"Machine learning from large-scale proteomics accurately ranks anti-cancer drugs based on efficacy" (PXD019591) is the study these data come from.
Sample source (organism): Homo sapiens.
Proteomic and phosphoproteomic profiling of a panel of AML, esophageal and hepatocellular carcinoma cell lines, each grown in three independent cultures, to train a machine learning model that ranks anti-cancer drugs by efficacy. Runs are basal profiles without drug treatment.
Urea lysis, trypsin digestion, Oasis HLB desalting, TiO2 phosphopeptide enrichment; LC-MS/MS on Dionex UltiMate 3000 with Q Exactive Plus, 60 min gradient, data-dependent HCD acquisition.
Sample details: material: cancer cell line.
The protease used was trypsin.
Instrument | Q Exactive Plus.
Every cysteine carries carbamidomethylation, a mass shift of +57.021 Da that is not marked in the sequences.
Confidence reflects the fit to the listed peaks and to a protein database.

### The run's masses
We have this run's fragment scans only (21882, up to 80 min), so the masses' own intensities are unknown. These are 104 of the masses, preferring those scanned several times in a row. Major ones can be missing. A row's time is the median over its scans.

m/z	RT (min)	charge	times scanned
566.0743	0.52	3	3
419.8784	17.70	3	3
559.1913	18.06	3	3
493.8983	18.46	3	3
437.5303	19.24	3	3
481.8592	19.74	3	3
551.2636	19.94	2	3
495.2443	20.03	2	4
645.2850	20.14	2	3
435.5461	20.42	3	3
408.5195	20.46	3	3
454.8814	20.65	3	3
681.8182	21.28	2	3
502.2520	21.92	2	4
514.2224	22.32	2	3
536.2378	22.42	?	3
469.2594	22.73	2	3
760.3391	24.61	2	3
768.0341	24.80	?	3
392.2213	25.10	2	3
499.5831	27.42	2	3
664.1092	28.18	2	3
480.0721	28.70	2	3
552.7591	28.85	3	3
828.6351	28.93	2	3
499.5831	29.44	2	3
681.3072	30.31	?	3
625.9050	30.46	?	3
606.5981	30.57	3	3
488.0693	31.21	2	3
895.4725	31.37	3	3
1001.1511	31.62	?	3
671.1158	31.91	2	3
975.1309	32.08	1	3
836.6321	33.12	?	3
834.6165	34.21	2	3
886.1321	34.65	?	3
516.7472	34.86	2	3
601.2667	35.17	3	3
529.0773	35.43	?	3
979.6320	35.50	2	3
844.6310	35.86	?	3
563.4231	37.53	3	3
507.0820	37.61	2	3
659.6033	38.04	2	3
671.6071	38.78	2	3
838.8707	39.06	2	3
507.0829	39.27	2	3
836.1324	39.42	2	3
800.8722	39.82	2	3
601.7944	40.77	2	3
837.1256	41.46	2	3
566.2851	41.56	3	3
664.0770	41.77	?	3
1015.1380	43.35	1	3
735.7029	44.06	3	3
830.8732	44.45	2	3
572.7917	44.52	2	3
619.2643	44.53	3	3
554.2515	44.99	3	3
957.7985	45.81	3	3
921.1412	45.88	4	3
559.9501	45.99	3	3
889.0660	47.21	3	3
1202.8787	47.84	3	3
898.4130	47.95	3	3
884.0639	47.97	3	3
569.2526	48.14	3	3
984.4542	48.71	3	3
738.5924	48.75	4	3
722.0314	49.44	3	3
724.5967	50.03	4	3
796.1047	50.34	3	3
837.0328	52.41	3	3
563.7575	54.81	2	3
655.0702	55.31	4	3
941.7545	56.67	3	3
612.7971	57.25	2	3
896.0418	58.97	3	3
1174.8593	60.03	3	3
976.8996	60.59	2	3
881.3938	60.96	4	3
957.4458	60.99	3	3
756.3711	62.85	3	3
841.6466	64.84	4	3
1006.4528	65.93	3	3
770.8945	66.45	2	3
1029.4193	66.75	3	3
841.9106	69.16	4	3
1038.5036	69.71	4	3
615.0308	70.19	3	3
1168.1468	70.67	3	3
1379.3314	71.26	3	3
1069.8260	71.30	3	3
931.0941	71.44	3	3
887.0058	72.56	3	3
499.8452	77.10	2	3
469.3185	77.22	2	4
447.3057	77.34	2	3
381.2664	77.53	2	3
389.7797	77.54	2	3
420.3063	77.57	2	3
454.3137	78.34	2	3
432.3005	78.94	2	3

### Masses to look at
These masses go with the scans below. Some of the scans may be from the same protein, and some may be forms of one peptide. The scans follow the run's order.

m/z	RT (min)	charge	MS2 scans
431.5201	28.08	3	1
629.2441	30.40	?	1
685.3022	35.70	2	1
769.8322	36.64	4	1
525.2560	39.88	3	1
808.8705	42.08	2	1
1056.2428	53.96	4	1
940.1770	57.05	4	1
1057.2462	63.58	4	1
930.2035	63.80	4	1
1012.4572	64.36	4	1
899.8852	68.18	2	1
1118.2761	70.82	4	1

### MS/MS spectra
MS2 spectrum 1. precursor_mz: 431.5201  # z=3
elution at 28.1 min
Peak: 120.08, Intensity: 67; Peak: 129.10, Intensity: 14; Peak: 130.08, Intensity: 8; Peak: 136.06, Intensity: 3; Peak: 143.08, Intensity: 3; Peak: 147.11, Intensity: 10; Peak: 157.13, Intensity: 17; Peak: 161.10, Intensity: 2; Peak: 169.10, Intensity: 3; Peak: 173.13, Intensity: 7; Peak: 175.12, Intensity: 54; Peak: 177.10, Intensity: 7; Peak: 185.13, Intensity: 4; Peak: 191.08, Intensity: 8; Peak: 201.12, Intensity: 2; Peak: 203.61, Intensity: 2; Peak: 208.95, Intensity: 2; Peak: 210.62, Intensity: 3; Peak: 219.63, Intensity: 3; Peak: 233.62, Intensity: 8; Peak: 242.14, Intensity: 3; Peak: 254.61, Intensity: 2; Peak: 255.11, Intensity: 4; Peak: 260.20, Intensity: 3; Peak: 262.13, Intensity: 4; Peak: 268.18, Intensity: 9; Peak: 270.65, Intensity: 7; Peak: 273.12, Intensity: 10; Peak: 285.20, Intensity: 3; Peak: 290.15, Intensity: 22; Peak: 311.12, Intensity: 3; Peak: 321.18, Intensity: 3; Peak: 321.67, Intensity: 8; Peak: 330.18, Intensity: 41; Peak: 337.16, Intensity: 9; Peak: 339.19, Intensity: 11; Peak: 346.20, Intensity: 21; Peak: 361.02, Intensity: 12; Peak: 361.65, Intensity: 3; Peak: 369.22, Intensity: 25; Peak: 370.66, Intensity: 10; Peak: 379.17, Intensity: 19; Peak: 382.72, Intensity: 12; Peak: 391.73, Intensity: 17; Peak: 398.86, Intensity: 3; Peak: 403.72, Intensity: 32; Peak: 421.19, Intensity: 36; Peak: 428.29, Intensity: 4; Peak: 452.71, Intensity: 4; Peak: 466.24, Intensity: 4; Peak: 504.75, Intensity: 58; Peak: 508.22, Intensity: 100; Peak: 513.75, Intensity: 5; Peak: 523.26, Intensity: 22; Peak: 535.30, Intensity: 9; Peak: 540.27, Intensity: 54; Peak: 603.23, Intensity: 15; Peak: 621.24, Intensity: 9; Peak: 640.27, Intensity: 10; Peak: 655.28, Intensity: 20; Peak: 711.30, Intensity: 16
Putative peptide: KRS(+79.97)EGFSMDR - very strong
From: Hepatoma-derived growth factor-related protein 2 (HDGFL2, Q7Z4V5)
Ion assignments: 120.08 is imm. F; 175.12 is y1; 242.14 is b4-H3PO4^2; 254.61 is y4^2; 268.18 is b2-NH3; 270.65 is b5-H3PO4^2; 273.12 is y2-NH3; 285.20 is b2; 290.15 is y2; 311.12 is b5-NH3^2; 398.86 is precursor-H3PO4^3; 421.19 is y3; 508.22 is y4; 621.24 is b5-NH3; 655.28 is y5

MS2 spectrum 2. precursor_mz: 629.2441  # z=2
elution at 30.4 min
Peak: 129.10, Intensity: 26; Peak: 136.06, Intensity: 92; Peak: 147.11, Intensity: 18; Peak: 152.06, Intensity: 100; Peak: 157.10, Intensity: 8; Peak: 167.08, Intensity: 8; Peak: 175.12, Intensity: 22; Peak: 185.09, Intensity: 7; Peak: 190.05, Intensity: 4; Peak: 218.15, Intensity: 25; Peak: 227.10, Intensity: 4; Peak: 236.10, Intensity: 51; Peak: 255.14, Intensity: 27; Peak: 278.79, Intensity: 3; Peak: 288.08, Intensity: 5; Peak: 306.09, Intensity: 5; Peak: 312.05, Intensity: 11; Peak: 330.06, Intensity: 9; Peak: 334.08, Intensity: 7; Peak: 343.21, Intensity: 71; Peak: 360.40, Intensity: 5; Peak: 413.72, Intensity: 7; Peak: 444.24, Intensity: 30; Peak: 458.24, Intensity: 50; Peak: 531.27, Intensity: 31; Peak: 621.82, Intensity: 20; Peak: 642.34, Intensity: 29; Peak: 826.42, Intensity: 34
Putative peptide: S(+79.97)PS(+79.97)PSPTPEAK - very strong
From: SWI/SNF complex subunit SMARCC2 (SMARCC2, Q8TAQ2)
Ion assignments: 129.10 is y1-H2O; 147.11 is y1; 167.08 is b2-H3PO4; 218.15 is y2; 334.08 is b3-H3PO4; 413.72 is y8^2; 444.24 is y4; 642.34 is y6; 826.42 is y8

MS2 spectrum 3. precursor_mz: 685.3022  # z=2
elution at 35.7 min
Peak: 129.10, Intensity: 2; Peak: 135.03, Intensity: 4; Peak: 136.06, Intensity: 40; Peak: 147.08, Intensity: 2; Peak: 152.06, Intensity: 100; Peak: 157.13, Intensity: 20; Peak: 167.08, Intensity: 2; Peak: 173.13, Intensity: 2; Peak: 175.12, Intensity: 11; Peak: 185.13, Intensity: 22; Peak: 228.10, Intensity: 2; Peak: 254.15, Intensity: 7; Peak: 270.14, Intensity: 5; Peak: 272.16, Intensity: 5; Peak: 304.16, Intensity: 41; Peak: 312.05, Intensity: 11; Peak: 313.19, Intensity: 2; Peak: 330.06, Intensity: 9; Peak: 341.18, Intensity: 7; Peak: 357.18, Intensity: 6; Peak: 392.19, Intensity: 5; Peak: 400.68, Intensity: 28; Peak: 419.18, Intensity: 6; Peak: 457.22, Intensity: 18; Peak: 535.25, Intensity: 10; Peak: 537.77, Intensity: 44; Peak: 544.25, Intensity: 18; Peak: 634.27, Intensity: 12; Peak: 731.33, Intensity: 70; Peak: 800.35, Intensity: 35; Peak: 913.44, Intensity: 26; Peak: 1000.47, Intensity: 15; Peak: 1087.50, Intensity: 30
Putative peptide: LASSLS(+79.97)PSQDER - very strong
From: Nucleolar protein 4-like (NOL4L, Q96MY1)
Ion assignments: 157.13 is a2; 175.12 is y1; 185.13 is b2; 254.15 is b3-H2O; 272.16 is b3; 304.16 is y2; 341.18 is b4-H2O; 400.68 is y7-H3PO4^2; 419.18 is y3; 457.22 is y8-H3PO4^2; 544.25 is y10-H3PO4^2; 634.27 is y5; 731.33 is y6; 800.35 is y7-H3PO4; 913.44 is y8-H3PO4; 1000.47 is y9-H3PO4; 1087.50 is y10-H3PO4

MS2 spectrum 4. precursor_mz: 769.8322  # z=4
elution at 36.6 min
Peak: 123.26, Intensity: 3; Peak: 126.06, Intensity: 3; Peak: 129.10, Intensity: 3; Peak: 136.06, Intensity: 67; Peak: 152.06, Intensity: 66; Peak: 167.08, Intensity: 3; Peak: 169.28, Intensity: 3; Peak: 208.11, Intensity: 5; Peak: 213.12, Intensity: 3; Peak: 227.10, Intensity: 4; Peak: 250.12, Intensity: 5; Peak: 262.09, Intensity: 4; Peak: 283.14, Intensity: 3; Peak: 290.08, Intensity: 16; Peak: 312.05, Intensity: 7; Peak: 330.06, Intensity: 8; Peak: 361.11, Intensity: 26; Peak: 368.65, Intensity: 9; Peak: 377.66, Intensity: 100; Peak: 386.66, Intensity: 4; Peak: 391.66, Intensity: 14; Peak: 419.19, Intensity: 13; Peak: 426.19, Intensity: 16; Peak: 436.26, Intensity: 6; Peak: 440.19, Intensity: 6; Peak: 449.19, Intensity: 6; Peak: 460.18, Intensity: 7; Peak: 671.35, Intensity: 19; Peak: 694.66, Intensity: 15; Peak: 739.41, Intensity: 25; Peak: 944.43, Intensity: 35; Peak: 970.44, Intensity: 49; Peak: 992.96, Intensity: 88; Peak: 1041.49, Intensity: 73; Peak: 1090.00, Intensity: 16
Putative peptide: CEAVSSS(+79.97)PPPPPCAQNPLHPSPSHSACK - weak; alternatively CEAVSS(+79.97)SPPPPPCAQNPLHPSPSHSACK - very weak; alternatively CEAVS(+79.97)SSPPPPPCAQNPLHPSPSHSACK - very weak
From: Homeobox protein Hox-B4 (HOXB4, P17483)
Ion assignments for the leading candidate: 129.10 is y1-H2O; 262.09 is a2; 290.08 is b2; 361.11 is b3; 460.18 is b4; 694.66 is y19^3; 944.43 is y17^2; 970.44 is y9; 992.96 is y18^2; 1041.49 is y19^2; 1090.00 is y20^2

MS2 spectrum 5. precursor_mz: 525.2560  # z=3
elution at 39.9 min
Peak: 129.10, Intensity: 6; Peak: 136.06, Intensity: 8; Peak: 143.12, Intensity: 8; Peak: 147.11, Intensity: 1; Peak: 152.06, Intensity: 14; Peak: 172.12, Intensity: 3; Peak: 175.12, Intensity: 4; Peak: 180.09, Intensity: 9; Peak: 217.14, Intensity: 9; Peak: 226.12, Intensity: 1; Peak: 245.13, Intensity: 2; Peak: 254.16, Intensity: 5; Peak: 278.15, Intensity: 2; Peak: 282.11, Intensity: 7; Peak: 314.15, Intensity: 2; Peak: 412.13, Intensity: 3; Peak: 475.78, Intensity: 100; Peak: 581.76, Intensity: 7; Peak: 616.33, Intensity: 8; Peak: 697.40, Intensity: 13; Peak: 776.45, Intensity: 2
Putative peptide: MIS(+79.97)PDPRPSPGLAR - strong
From: TRAF3-interacting JNK-activating modulator (TRAF3IP3, Q9Y228)
Ion assignments: 175.12 is y1; 217.14 is a2; 245.13 is b2; 254.16 is int(PR); 314.15 is b3-H3PO4; 412.13 is b3; 475.78 is y9^2; 616.33 is y12-H3PO4^2; 697.40 is y7

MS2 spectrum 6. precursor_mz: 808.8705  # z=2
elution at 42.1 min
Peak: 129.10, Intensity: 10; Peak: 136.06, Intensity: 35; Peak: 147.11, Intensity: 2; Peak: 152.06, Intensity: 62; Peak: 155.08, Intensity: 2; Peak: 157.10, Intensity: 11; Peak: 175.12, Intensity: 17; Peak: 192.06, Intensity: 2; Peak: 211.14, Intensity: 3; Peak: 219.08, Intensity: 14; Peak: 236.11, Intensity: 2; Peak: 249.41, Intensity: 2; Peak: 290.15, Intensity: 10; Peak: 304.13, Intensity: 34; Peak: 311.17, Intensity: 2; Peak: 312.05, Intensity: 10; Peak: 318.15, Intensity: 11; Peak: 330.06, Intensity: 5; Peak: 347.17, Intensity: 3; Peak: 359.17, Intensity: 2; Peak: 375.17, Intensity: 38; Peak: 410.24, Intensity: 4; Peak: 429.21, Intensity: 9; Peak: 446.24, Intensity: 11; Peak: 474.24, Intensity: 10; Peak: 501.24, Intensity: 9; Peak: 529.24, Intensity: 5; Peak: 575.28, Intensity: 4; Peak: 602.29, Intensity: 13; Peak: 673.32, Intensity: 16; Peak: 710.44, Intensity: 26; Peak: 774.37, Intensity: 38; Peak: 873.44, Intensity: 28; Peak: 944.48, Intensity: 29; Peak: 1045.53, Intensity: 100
Putative peptide: GVM(+15.99)AVTAVTATAAS(+79.97)DR - strong
From: Hepatoma-derived growth factor-related protein 2 (HDGFL2, Q7Z4V5)
Ion assignments: 129.10 is a2; 157.10 is b2; 175.12 is y1; 219.08 is int(M(+15.99)A); 290.15 is y2; 304.13 is b3; 311.17 is b4-CH4SO; 318.15 is int(VM(+15.99)A); 347.17 is a4; 359.17 is y3-H3PO4; 375.17 is b4; 410.24 is b5-CH4SO; 446.24 is a5; 474.24 is b5; 501.24 is y5-H3PO4; 575.28 is b6; 602.29 is y6-H3PO4; 673.32 is y7-H3PO4; 774.37 is y8-H3PO4; 873.44 is y9-H3PO4; 944.48 is y10-H3PO4; 1045.53 is y11-H3PO4

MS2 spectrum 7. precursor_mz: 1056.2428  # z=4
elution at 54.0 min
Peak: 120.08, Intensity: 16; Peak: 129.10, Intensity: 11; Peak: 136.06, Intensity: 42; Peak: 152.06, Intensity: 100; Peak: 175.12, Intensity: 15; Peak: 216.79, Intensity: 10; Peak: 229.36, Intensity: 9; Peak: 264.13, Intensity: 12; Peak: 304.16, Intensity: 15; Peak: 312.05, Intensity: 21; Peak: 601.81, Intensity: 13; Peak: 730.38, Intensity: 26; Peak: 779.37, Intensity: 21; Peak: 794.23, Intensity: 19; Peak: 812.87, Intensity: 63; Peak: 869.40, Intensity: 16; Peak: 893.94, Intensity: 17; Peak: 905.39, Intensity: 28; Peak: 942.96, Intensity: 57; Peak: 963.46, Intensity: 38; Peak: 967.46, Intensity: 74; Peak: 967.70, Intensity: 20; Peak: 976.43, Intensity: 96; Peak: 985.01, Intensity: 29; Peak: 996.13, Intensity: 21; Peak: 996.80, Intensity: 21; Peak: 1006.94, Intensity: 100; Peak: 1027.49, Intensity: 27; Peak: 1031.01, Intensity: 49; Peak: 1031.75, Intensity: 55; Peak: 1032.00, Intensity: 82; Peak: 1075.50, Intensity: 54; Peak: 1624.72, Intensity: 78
Putative peptide: AVS(+79.97)PPHLDGPPS(+79.97)PRSPVIGSEVFLPNSNHVASGAGEAEER picked at isotope +1 - very weak; alternatively AVS(+79.97)PPHLDGPPSPRS(+79.97)PVIGSEVFLPNSNHVASGAGEAEER picked at isotope +1 - very weak; alternatively AVS(+79.97)PPHLDGPPSPRSPVIGS(+79.97)EVFLPNSNHVASGAGEAEER picked at isotope +1 - very weak; alternatively AVSPPHLDGPPS(+79.97)PRS(+79.97)PVIGSEVFLPNSNHVASGAGEAEER picked at isotope +1 - very weak
From: Protein PML (PML, P29590), if the peptide is right
Ion assignments for the leading candidate: 120.08 is imm. F; 175.12 is y1; 304.16 is y2; 779.37 is b15-H3PO4^2; 812.87 is y16^2; 869.40 is y17^2; 905.39 is y9; 976.43 is y10; 1075.50 is y11; 1624.72 is y16

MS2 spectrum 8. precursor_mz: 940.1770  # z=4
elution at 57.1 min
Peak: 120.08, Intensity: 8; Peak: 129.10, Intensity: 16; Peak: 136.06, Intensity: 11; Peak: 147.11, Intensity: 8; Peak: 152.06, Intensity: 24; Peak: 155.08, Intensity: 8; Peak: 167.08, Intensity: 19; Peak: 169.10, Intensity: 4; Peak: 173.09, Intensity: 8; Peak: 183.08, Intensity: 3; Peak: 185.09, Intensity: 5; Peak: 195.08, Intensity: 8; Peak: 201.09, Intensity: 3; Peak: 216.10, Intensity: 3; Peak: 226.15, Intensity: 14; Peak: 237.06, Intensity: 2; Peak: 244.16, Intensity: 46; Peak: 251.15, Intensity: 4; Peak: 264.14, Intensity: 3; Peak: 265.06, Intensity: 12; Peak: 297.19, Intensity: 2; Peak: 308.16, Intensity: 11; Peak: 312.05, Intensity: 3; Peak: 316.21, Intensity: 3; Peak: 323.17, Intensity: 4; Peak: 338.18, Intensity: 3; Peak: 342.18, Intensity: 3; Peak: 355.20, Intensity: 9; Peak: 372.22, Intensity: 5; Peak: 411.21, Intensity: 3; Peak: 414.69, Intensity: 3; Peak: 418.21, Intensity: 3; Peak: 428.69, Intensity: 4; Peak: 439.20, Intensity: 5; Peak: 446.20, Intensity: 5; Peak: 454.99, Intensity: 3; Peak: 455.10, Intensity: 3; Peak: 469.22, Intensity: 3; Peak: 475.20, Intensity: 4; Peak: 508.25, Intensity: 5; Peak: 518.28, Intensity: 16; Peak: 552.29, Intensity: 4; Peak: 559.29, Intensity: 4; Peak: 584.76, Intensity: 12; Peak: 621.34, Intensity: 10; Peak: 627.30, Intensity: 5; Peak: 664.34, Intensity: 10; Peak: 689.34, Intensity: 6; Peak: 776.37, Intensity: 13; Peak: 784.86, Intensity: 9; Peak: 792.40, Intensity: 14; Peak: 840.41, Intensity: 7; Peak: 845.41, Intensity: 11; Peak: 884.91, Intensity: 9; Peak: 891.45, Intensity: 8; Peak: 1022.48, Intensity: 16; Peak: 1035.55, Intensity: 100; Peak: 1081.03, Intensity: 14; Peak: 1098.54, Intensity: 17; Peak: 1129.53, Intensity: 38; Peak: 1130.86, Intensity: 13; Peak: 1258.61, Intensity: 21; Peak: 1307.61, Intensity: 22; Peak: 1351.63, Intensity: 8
Putative peptide: EAPS(+79.97)PLMIHSPQMSQFQSLTHQS(+79.97)PPQQNVQPK - weak; alternatively EAPS(+79.97)PLMIHSPQMSQFQSLT(+79.97)HQSPPQQNVQPK - very weak; alternatively EAPSPLMIHS(+79.97)PQMSQFQSLTHQS(+79.97)PPQQNVQPK - very weak
From: Bromodomain-containing protein 4 (BRD4, O60885)
Ion assignments for the leading candidate: 120.08 is imm. F; 129.10 is y1-H2O; 147.11 is y1; 167.08 is int(SP-H2O); 169.10 is int(AP); 173.09 is a2; 183.08 is b2-H2O; 185.09 is int(SP); 201.09 is b2; 216.10 is int(SQ); 237.06 is int(PS(+79.97)-CO); 244.16 is y2; 251.15 is int(IH); 265.06 is int(PS(+79.97)); 323.17 is int(PPQ); 338.18 is int(IHS); 342.18 is int(PLM); 355.20 is y3-NH3; 372.22 is y3; 469.22 is int(MIHS); 475.20 is int(PS(+79.97)PL); 518.28 is y9^2; 664.34 is int(PPQQNV); 784.86 is y13^2; 884.91 is y15^2; 1022.48 is y17^2; 1035.55 is y9; 1081.03 is y19-H3PO4^2; 1351.63 is y23^2

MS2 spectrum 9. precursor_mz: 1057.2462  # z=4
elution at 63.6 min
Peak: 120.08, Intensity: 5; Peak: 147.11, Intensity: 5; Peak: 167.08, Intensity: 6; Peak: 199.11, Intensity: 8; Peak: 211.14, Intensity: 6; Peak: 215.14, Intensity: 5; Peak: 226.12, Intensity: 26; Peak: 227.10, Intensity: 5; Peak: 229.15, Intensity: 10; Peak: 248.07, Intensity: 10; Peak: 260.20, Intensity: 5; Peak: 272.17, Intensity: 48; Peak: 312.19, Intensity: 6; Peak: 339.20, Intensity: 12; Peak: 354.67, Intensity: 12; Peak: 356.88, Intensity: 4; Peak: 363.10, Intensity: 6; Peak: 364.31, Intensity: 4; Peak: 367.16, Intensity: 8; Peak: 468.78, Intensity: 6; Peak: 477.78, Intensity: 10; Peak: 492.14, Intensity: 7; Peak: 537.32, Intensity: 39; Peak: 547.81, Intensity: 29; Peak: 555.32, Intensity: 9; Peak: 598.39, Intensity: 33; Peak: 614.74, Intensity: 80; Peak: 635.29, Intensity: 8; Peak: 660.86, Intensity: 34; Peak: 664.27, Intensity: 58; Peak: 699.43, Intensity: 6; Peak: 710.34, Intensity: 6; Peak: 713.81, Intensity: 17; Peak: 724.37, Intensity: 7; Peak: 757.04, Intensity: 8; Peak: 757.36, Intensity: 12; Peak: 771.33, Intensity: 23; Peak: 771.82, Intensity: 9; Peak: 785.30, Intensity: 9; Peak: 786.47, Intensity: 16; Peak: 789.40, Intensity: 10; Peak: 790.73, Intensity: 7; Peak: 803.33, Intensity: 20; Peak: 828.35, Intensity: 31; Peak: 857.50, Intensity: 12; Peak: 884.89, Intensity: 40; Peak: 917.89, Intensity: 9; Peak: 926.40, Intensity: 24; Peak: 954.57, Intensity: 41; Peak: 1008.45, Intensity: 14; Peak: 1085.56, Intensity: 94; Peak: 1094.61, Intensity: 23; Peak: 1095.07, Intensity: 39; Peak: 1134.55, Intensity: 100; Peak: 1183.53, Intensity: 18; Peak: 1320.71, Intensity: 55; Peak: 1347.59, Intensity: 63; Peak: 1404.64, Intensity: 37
Putative peptide: SSCNYNHHLDVVDNLTLMVEHTDIPEAS(+79.97)PASTPQIIK - strong
From: BRCA1-A complex subunit Abraxas 1 (ABRAXAS1, Q6UWZ7)
Ion assignments: 147.11 is y1; 199.11 is int(TP); 211.14 is int(IP); 215.14 is int(LT); 226.12 is int(PQ); 248.07 is int(SC); 260.20 is y2; 339.20 is int(PQI); 468.78 is y9-H2O^2; 477.78 is y9^2; 547.81 is y11-H3PO4^2; 598.39 is y5; 614.74 is b10^2; 660.86 is y13-H3PO4^2; 664.27 is b11^2; 699.43 is y6; 713.81 is b12^2; 771.33 is b13^2; 786.47 is y7; 828.35 is b14^2; 857.50 is y8; 884.89 is b15^2; 926.40 is b16-H2O^2; 954.57 is y9; 1094.61 is y11-H3PO4; 1320.71 is y13-H3PO4; 1404.64 is b24^2

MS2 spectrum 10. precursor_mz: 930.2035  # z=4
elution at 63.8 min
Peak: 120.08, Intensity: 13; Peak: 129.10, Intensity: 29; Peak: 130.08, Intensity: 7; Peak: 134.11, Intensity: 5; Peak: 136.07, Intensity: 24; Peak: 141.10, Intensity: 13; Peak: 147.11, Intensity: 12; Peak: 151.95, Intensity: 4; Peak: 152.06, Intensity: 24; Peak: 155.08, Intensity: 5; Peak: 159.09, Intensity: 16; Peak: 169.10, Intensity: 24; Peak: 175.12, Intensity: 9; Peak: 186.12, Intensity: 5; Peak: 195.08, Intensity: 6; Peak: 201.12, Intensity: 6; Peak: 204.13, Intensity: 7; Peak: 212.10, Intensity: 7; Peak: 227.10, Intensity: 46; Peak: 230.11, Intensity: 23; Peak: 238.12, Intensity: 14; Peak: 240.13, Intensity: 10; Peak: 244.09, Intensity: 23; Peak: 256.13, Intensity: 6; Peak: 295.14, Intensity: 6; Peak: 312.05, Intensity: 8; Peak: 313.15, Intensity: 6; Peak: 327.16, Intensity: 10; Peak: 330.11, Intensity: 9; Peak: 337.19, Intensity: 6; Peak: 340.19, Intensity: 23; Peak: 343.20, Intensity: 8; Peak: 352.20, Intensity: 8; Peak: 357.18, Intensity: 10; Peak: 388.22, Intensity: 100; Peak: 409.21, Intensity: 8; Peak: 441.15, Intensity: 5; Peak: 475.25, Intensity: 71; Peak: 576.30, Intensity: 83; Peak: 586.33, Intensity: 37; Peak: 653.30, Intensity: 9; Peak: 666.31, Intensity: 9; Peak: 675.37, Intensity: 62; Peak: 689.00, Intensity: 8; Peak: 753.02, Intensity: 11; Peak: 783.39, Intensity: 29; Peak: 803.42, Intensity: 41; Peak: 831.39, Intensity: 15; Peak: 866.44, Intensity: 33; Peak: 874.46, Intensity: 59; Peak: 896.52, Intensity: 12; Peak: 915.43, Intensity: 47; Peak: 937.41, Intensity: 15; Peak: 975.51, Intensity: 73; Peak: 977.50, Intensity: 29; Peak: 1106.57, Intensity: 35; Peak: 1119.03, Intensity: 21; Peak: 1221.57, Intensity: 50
Putative peptide: APSVANVGS(+79.97)HCDLSLKIPEISIQDMTAQVTSPSGK - weak; alternatively APSVANVGSHCDLS(+79.97)LKIPEISIQDMTAQVTSPSGK - very weak; alternatively APS(+79.97)VANVGSHCDLSLKIPEISIQDMTAQVTSPSGK - very weak
From: Filamin-A (FLNA, P21333)
Ion assignments for the leading candidate: 129.10 is y1-H2O; 130.08 is y1-NH3; 141.10 is a2; 147.11 is y1; 169.10 is b2; 186.12 is y2-H2O; 201.12 is int(LS); 204.13 is y2; 227.10 is int(PE); 238.12 is b3-H2O; 244.09 is int(QD); 256.13 is b3; 337.19 is b4-H2O; 340.19 is int(IPE); 357.18 is int(IQD); 388.22 is y4; 475.25 is y5; 576.30 is y6; 666.31 is y13-H2O^2; 675.37 is y7; 803.42 is y8; 866.44 is b17-H3PO4^2; 874.46 is y9; 915.43 is b17^2; 975.51 is y10; 1221.57 is y12

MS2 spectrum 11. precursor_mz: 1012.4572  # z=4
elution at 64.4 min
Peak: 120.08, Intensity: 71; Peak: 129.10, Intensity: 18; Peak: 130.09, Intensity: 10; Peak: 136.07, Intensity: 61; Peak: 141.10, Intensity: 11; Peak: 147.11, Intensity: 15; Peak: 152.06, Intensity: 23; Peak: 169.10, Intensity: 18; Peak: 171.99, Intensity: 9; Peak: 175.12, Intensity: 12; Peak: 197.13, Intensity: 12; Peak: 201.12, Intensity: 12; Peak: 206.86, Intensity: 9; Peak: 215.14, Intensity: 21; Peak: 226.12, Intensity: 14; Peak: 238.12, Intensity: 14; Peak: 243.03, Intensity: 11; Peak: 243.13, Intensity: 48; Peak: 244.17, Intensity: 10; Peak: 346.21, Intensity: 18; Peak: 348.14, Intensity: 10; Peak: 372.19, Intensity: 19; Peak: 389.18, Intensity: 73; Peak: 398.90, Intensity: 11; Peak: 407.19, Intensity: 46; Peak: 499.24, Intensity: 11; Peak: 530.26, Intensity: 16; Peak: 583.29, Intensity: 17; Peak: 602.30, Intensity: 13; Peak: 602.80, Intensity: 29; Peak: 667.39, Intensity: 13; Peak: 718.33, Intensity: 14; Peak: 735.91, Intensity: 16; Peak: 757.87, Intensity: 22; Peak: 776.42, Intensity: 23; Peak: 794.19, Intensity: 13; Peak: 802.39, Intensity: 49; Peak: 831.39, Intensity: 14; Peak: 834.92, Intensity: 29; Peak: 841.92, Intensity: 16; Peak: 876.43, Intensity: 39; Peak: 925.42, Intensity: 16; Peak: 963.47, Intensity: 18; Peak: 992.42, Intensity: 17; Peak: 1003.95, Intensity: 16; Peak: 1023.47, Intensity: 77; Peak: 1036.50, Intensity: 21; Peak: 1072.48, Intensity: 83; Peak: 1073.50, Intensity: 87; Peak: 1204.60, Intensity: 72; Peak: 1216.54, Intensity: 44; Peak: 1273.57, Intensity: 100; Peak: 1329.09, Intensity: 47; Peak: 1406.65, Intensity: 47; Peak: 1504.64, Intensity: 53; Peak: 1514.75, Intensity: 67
Putative peptide: ELFASALSNDLLQNCQVS(+79.97)EEDGRGEPAMESSQIVSR - weak; alternatively ELFASALS(+79.97)NDLLQNCQVSEEDGRGEPAMESSQIVSR - very weak; alternatively ELFAS(+79.97)ALSNDLLQNCQVSEEDGRGEPAMESSQIVSR - very weak
From: Pericentriolar material 1 protein (PCM1, Q15154), if the peptide is right
Ion assignments for the leading candidate: 120.08 is imm. F; 175.12 is y1; 215.14 is a2; 243.13 is b2; 372.19 is b3-H2O; 530.26 is b5-H2O; 602.80 is y11^2; 776.42 is y7; 802.39 is y15^2; 1023.47 is y19-H3PO4^2; 1036.50 is y9; 1204.60 is y11; 1329.09 is b23^2

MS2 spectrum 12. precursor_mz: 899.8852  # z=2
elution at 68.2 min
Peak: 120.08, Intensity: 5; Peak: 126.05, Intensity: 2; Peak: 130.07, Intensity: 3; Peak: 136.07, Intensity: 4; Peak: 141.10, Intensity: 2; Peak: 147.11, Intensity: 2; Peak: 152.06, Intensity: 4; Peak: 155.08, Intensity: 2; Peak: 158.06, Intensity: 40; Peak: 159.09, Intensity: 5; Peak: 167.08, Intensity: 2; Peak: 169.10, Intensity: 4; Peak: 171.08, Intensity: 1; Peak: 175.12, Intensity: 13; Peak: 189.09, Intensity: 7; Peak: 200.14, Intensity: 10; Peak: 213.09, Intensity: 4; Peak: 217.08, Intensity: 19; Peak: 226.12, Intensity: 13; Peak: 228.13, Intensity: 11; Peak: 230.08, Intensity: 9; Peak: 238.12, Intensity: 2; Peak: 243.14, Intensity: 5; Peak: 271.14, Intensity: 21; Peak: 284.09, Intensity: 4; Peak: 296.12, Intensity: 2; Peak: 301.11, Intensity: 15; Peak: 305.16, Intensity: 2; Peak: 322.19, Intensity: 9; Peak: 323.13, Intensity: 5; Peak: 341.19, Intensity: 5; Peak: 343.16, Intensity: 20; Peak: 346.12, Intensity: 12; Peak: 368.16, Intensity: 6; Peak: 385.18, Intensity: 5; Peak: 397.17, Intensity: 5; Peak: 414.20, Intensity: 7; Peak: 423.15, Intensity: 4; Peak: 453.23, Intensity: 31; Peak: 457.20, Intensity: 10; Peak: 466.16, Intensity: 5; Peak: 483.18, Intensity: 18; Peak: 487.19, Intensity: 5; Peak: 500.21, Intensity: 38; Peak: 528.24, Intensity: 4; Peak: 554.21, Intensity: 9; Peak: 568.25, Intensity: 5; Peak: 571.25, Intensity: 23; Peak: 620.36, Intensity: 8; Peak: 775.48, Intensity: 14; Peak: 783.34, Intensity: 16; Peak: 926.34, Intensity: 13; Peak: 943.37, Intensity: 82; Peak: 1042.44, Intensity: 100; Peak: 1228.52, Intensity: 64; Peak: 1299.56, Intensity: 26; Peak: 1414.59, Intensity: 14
Putative peptide: (+43.01)-NINDAWVCTNDMFR - strong
From: Nuclear transport factor 2 (NUTF2, P61970)
Ion assignments: 120.08 is imm. F; 158.06 is b1; 159.09 is imm. W; 175.12 is y1; 200.14 is int(IN-CO); 228.13 is int(IN); 230.08 is int(ND); 243.14 is a2; 271.14 is b2; 301.11 is int(NDA); 305.16 is y2-NH3; 322.19 is y2; 343.16 is int(IND); 368.16 is b3-NH3; 385.18 is b3; 414.20 is int(INDA); 453.23 is y3; 483.18 is b4-NH3; 487.19 is int(NDAW); 500.21 is b4; 568.25 is y4; 571.25 is b5; 783.34 is y6; 926.34 is y7-NH3; 943.37 is y7; 1042.44 is y8; 1228.52 is y9; 1299.56 is y10; 1414.59 is y11

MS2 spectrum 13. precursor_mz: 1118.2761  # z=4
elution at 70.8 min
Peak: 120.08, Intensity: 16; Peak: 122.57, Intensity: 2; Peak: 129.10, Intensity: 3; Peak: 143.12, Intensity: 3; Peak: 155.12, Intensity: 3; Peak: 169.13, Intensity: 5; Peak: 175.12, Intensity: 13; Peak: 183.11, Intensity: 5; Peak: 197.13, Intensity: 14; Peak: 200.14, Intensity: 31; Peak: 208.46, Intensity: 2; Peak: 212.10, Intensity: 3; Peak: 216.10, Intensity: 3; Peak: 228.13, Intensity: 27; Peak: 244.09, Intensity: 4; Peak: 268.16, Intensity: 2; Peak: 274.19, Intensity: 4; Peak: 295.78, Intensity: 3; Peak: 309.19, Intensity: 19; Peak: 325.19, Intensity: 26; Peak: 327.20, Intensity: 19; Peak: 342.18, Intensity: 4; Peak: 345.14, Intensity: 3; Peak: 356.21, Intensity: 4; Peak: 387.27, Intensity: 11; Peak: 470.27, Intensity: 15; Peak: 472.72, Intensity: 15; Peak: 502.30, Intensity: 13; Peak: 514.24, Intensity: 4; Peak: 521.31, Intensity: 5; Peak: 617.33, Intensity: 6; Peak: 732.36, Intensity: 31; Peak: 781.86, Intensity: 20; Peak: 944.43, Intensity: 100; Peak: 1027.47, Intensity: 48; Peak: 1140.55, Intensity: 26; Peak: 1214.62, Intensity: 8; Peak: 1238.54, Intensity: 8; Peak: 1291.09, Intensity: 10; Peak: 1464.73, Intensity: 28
Putative peptide: QVVPPFKPNISGEFGLDNFDSQFTNEPVQLT(+79.97)PDDDDIVR - strong
From: Protein kinase C iota type (PRKCI, P41743)
Ion assignments: 120.08 is imm. F; 169.13 is int(VP-CO); 175.12 is y1; 197.13 is int(VP); 200.14 is a2; 212.10 is int(PN); 216.10 is int(SQ); 228.13 is b2; 244.09 is int(NE); 274.19 is y2; 309.19 is b3-H2O; 325.19 is int(PNI); 327.20 is b3; 342.18 is int(PPF); 345.14 is int(TNE); 387.27 is y3; 470.27 is int(PPFK); 472.72 is y8^2; 502.30 is y4; 514.24 is y9-H3PO4^2; 521.31 is b5; 617.33 is y5; 732.36 is y6; 781.86 is y13^2; 944.43 is y8; 1027.47 is y17^2; 1140.55 is y10-H3PO4; 1238.54 is y10; 1464.73 is y13-H3PO4

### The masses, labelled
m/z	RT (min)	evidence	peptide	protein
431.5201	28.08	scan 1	KRS(+79.97)EGFSMDR	HDGFL2
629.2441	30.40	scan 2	S(+79.97)PS(+79.97)PSPTPEAK	SMARCC2
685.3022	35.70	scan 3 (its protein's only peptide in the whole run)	LASSLS(+79.97)PSQDER	NOL4L (rests on one peptide)
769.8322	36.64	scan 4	CEAVSSS(+79.97)PPPPPCAQNPLHPSPSHSACK (site uncertain)	HOXB4
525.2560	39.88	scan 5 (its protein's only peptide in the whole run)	MIS(+79.97)PDPRPSPGLAR	TRAF3IP3 (rests on one peptide)
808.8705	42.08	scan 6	GVM(+15.99)AVTAVTATAAS(+79.97)DR	HDGFL2
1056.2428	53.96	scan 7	AVS(+79.97)PPHLDGPPS(+79.97)PRSPVIGSEVFLPNSNHVASGAGEAEER picked at isotope +1 (only a guess)	PML, if the peptide is right
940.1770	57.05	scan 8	EAPS(+79.97)PLMIHSPQMSQFQSLTHQS(+79.97)PPQQNVQPK (site uncertain)	BRD4
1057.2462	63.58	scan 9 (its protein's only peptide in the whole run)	SSCNYNHHLDVVDNLTLMVEHTDIPEAS(+79.97)PASTPQIIK	ABRAXAS1 (rests on one peptide)
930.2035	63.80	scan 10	APSVANVGS(+79.97)HCDLSLKIPEISIQDMTAQVTSPSGK (site uncertain)	FLNA
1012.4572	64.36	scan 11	ELFASALSNDLLQNCQVS(+79.97)EEDGRGEPAMESSQIVSR (only a guess)	PCM1, if the peptide is right
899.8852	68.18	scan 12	(+43.01)-NINDAWVCTNDMFR	NUTF2
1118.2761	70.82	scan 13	QVVPPFKPNISGEFGLDNFDSQFTNEPVQLT(+79.97)PDDDDIVR	PRKCI

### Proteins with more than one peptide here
- Scans 1 and 6: 2 peptides of Hepatoma-derived growth factor-related protein 2 (HDGFL2, Q7Z4V5). These scans cover residues 124-139 and 452-461 of its 671 residues.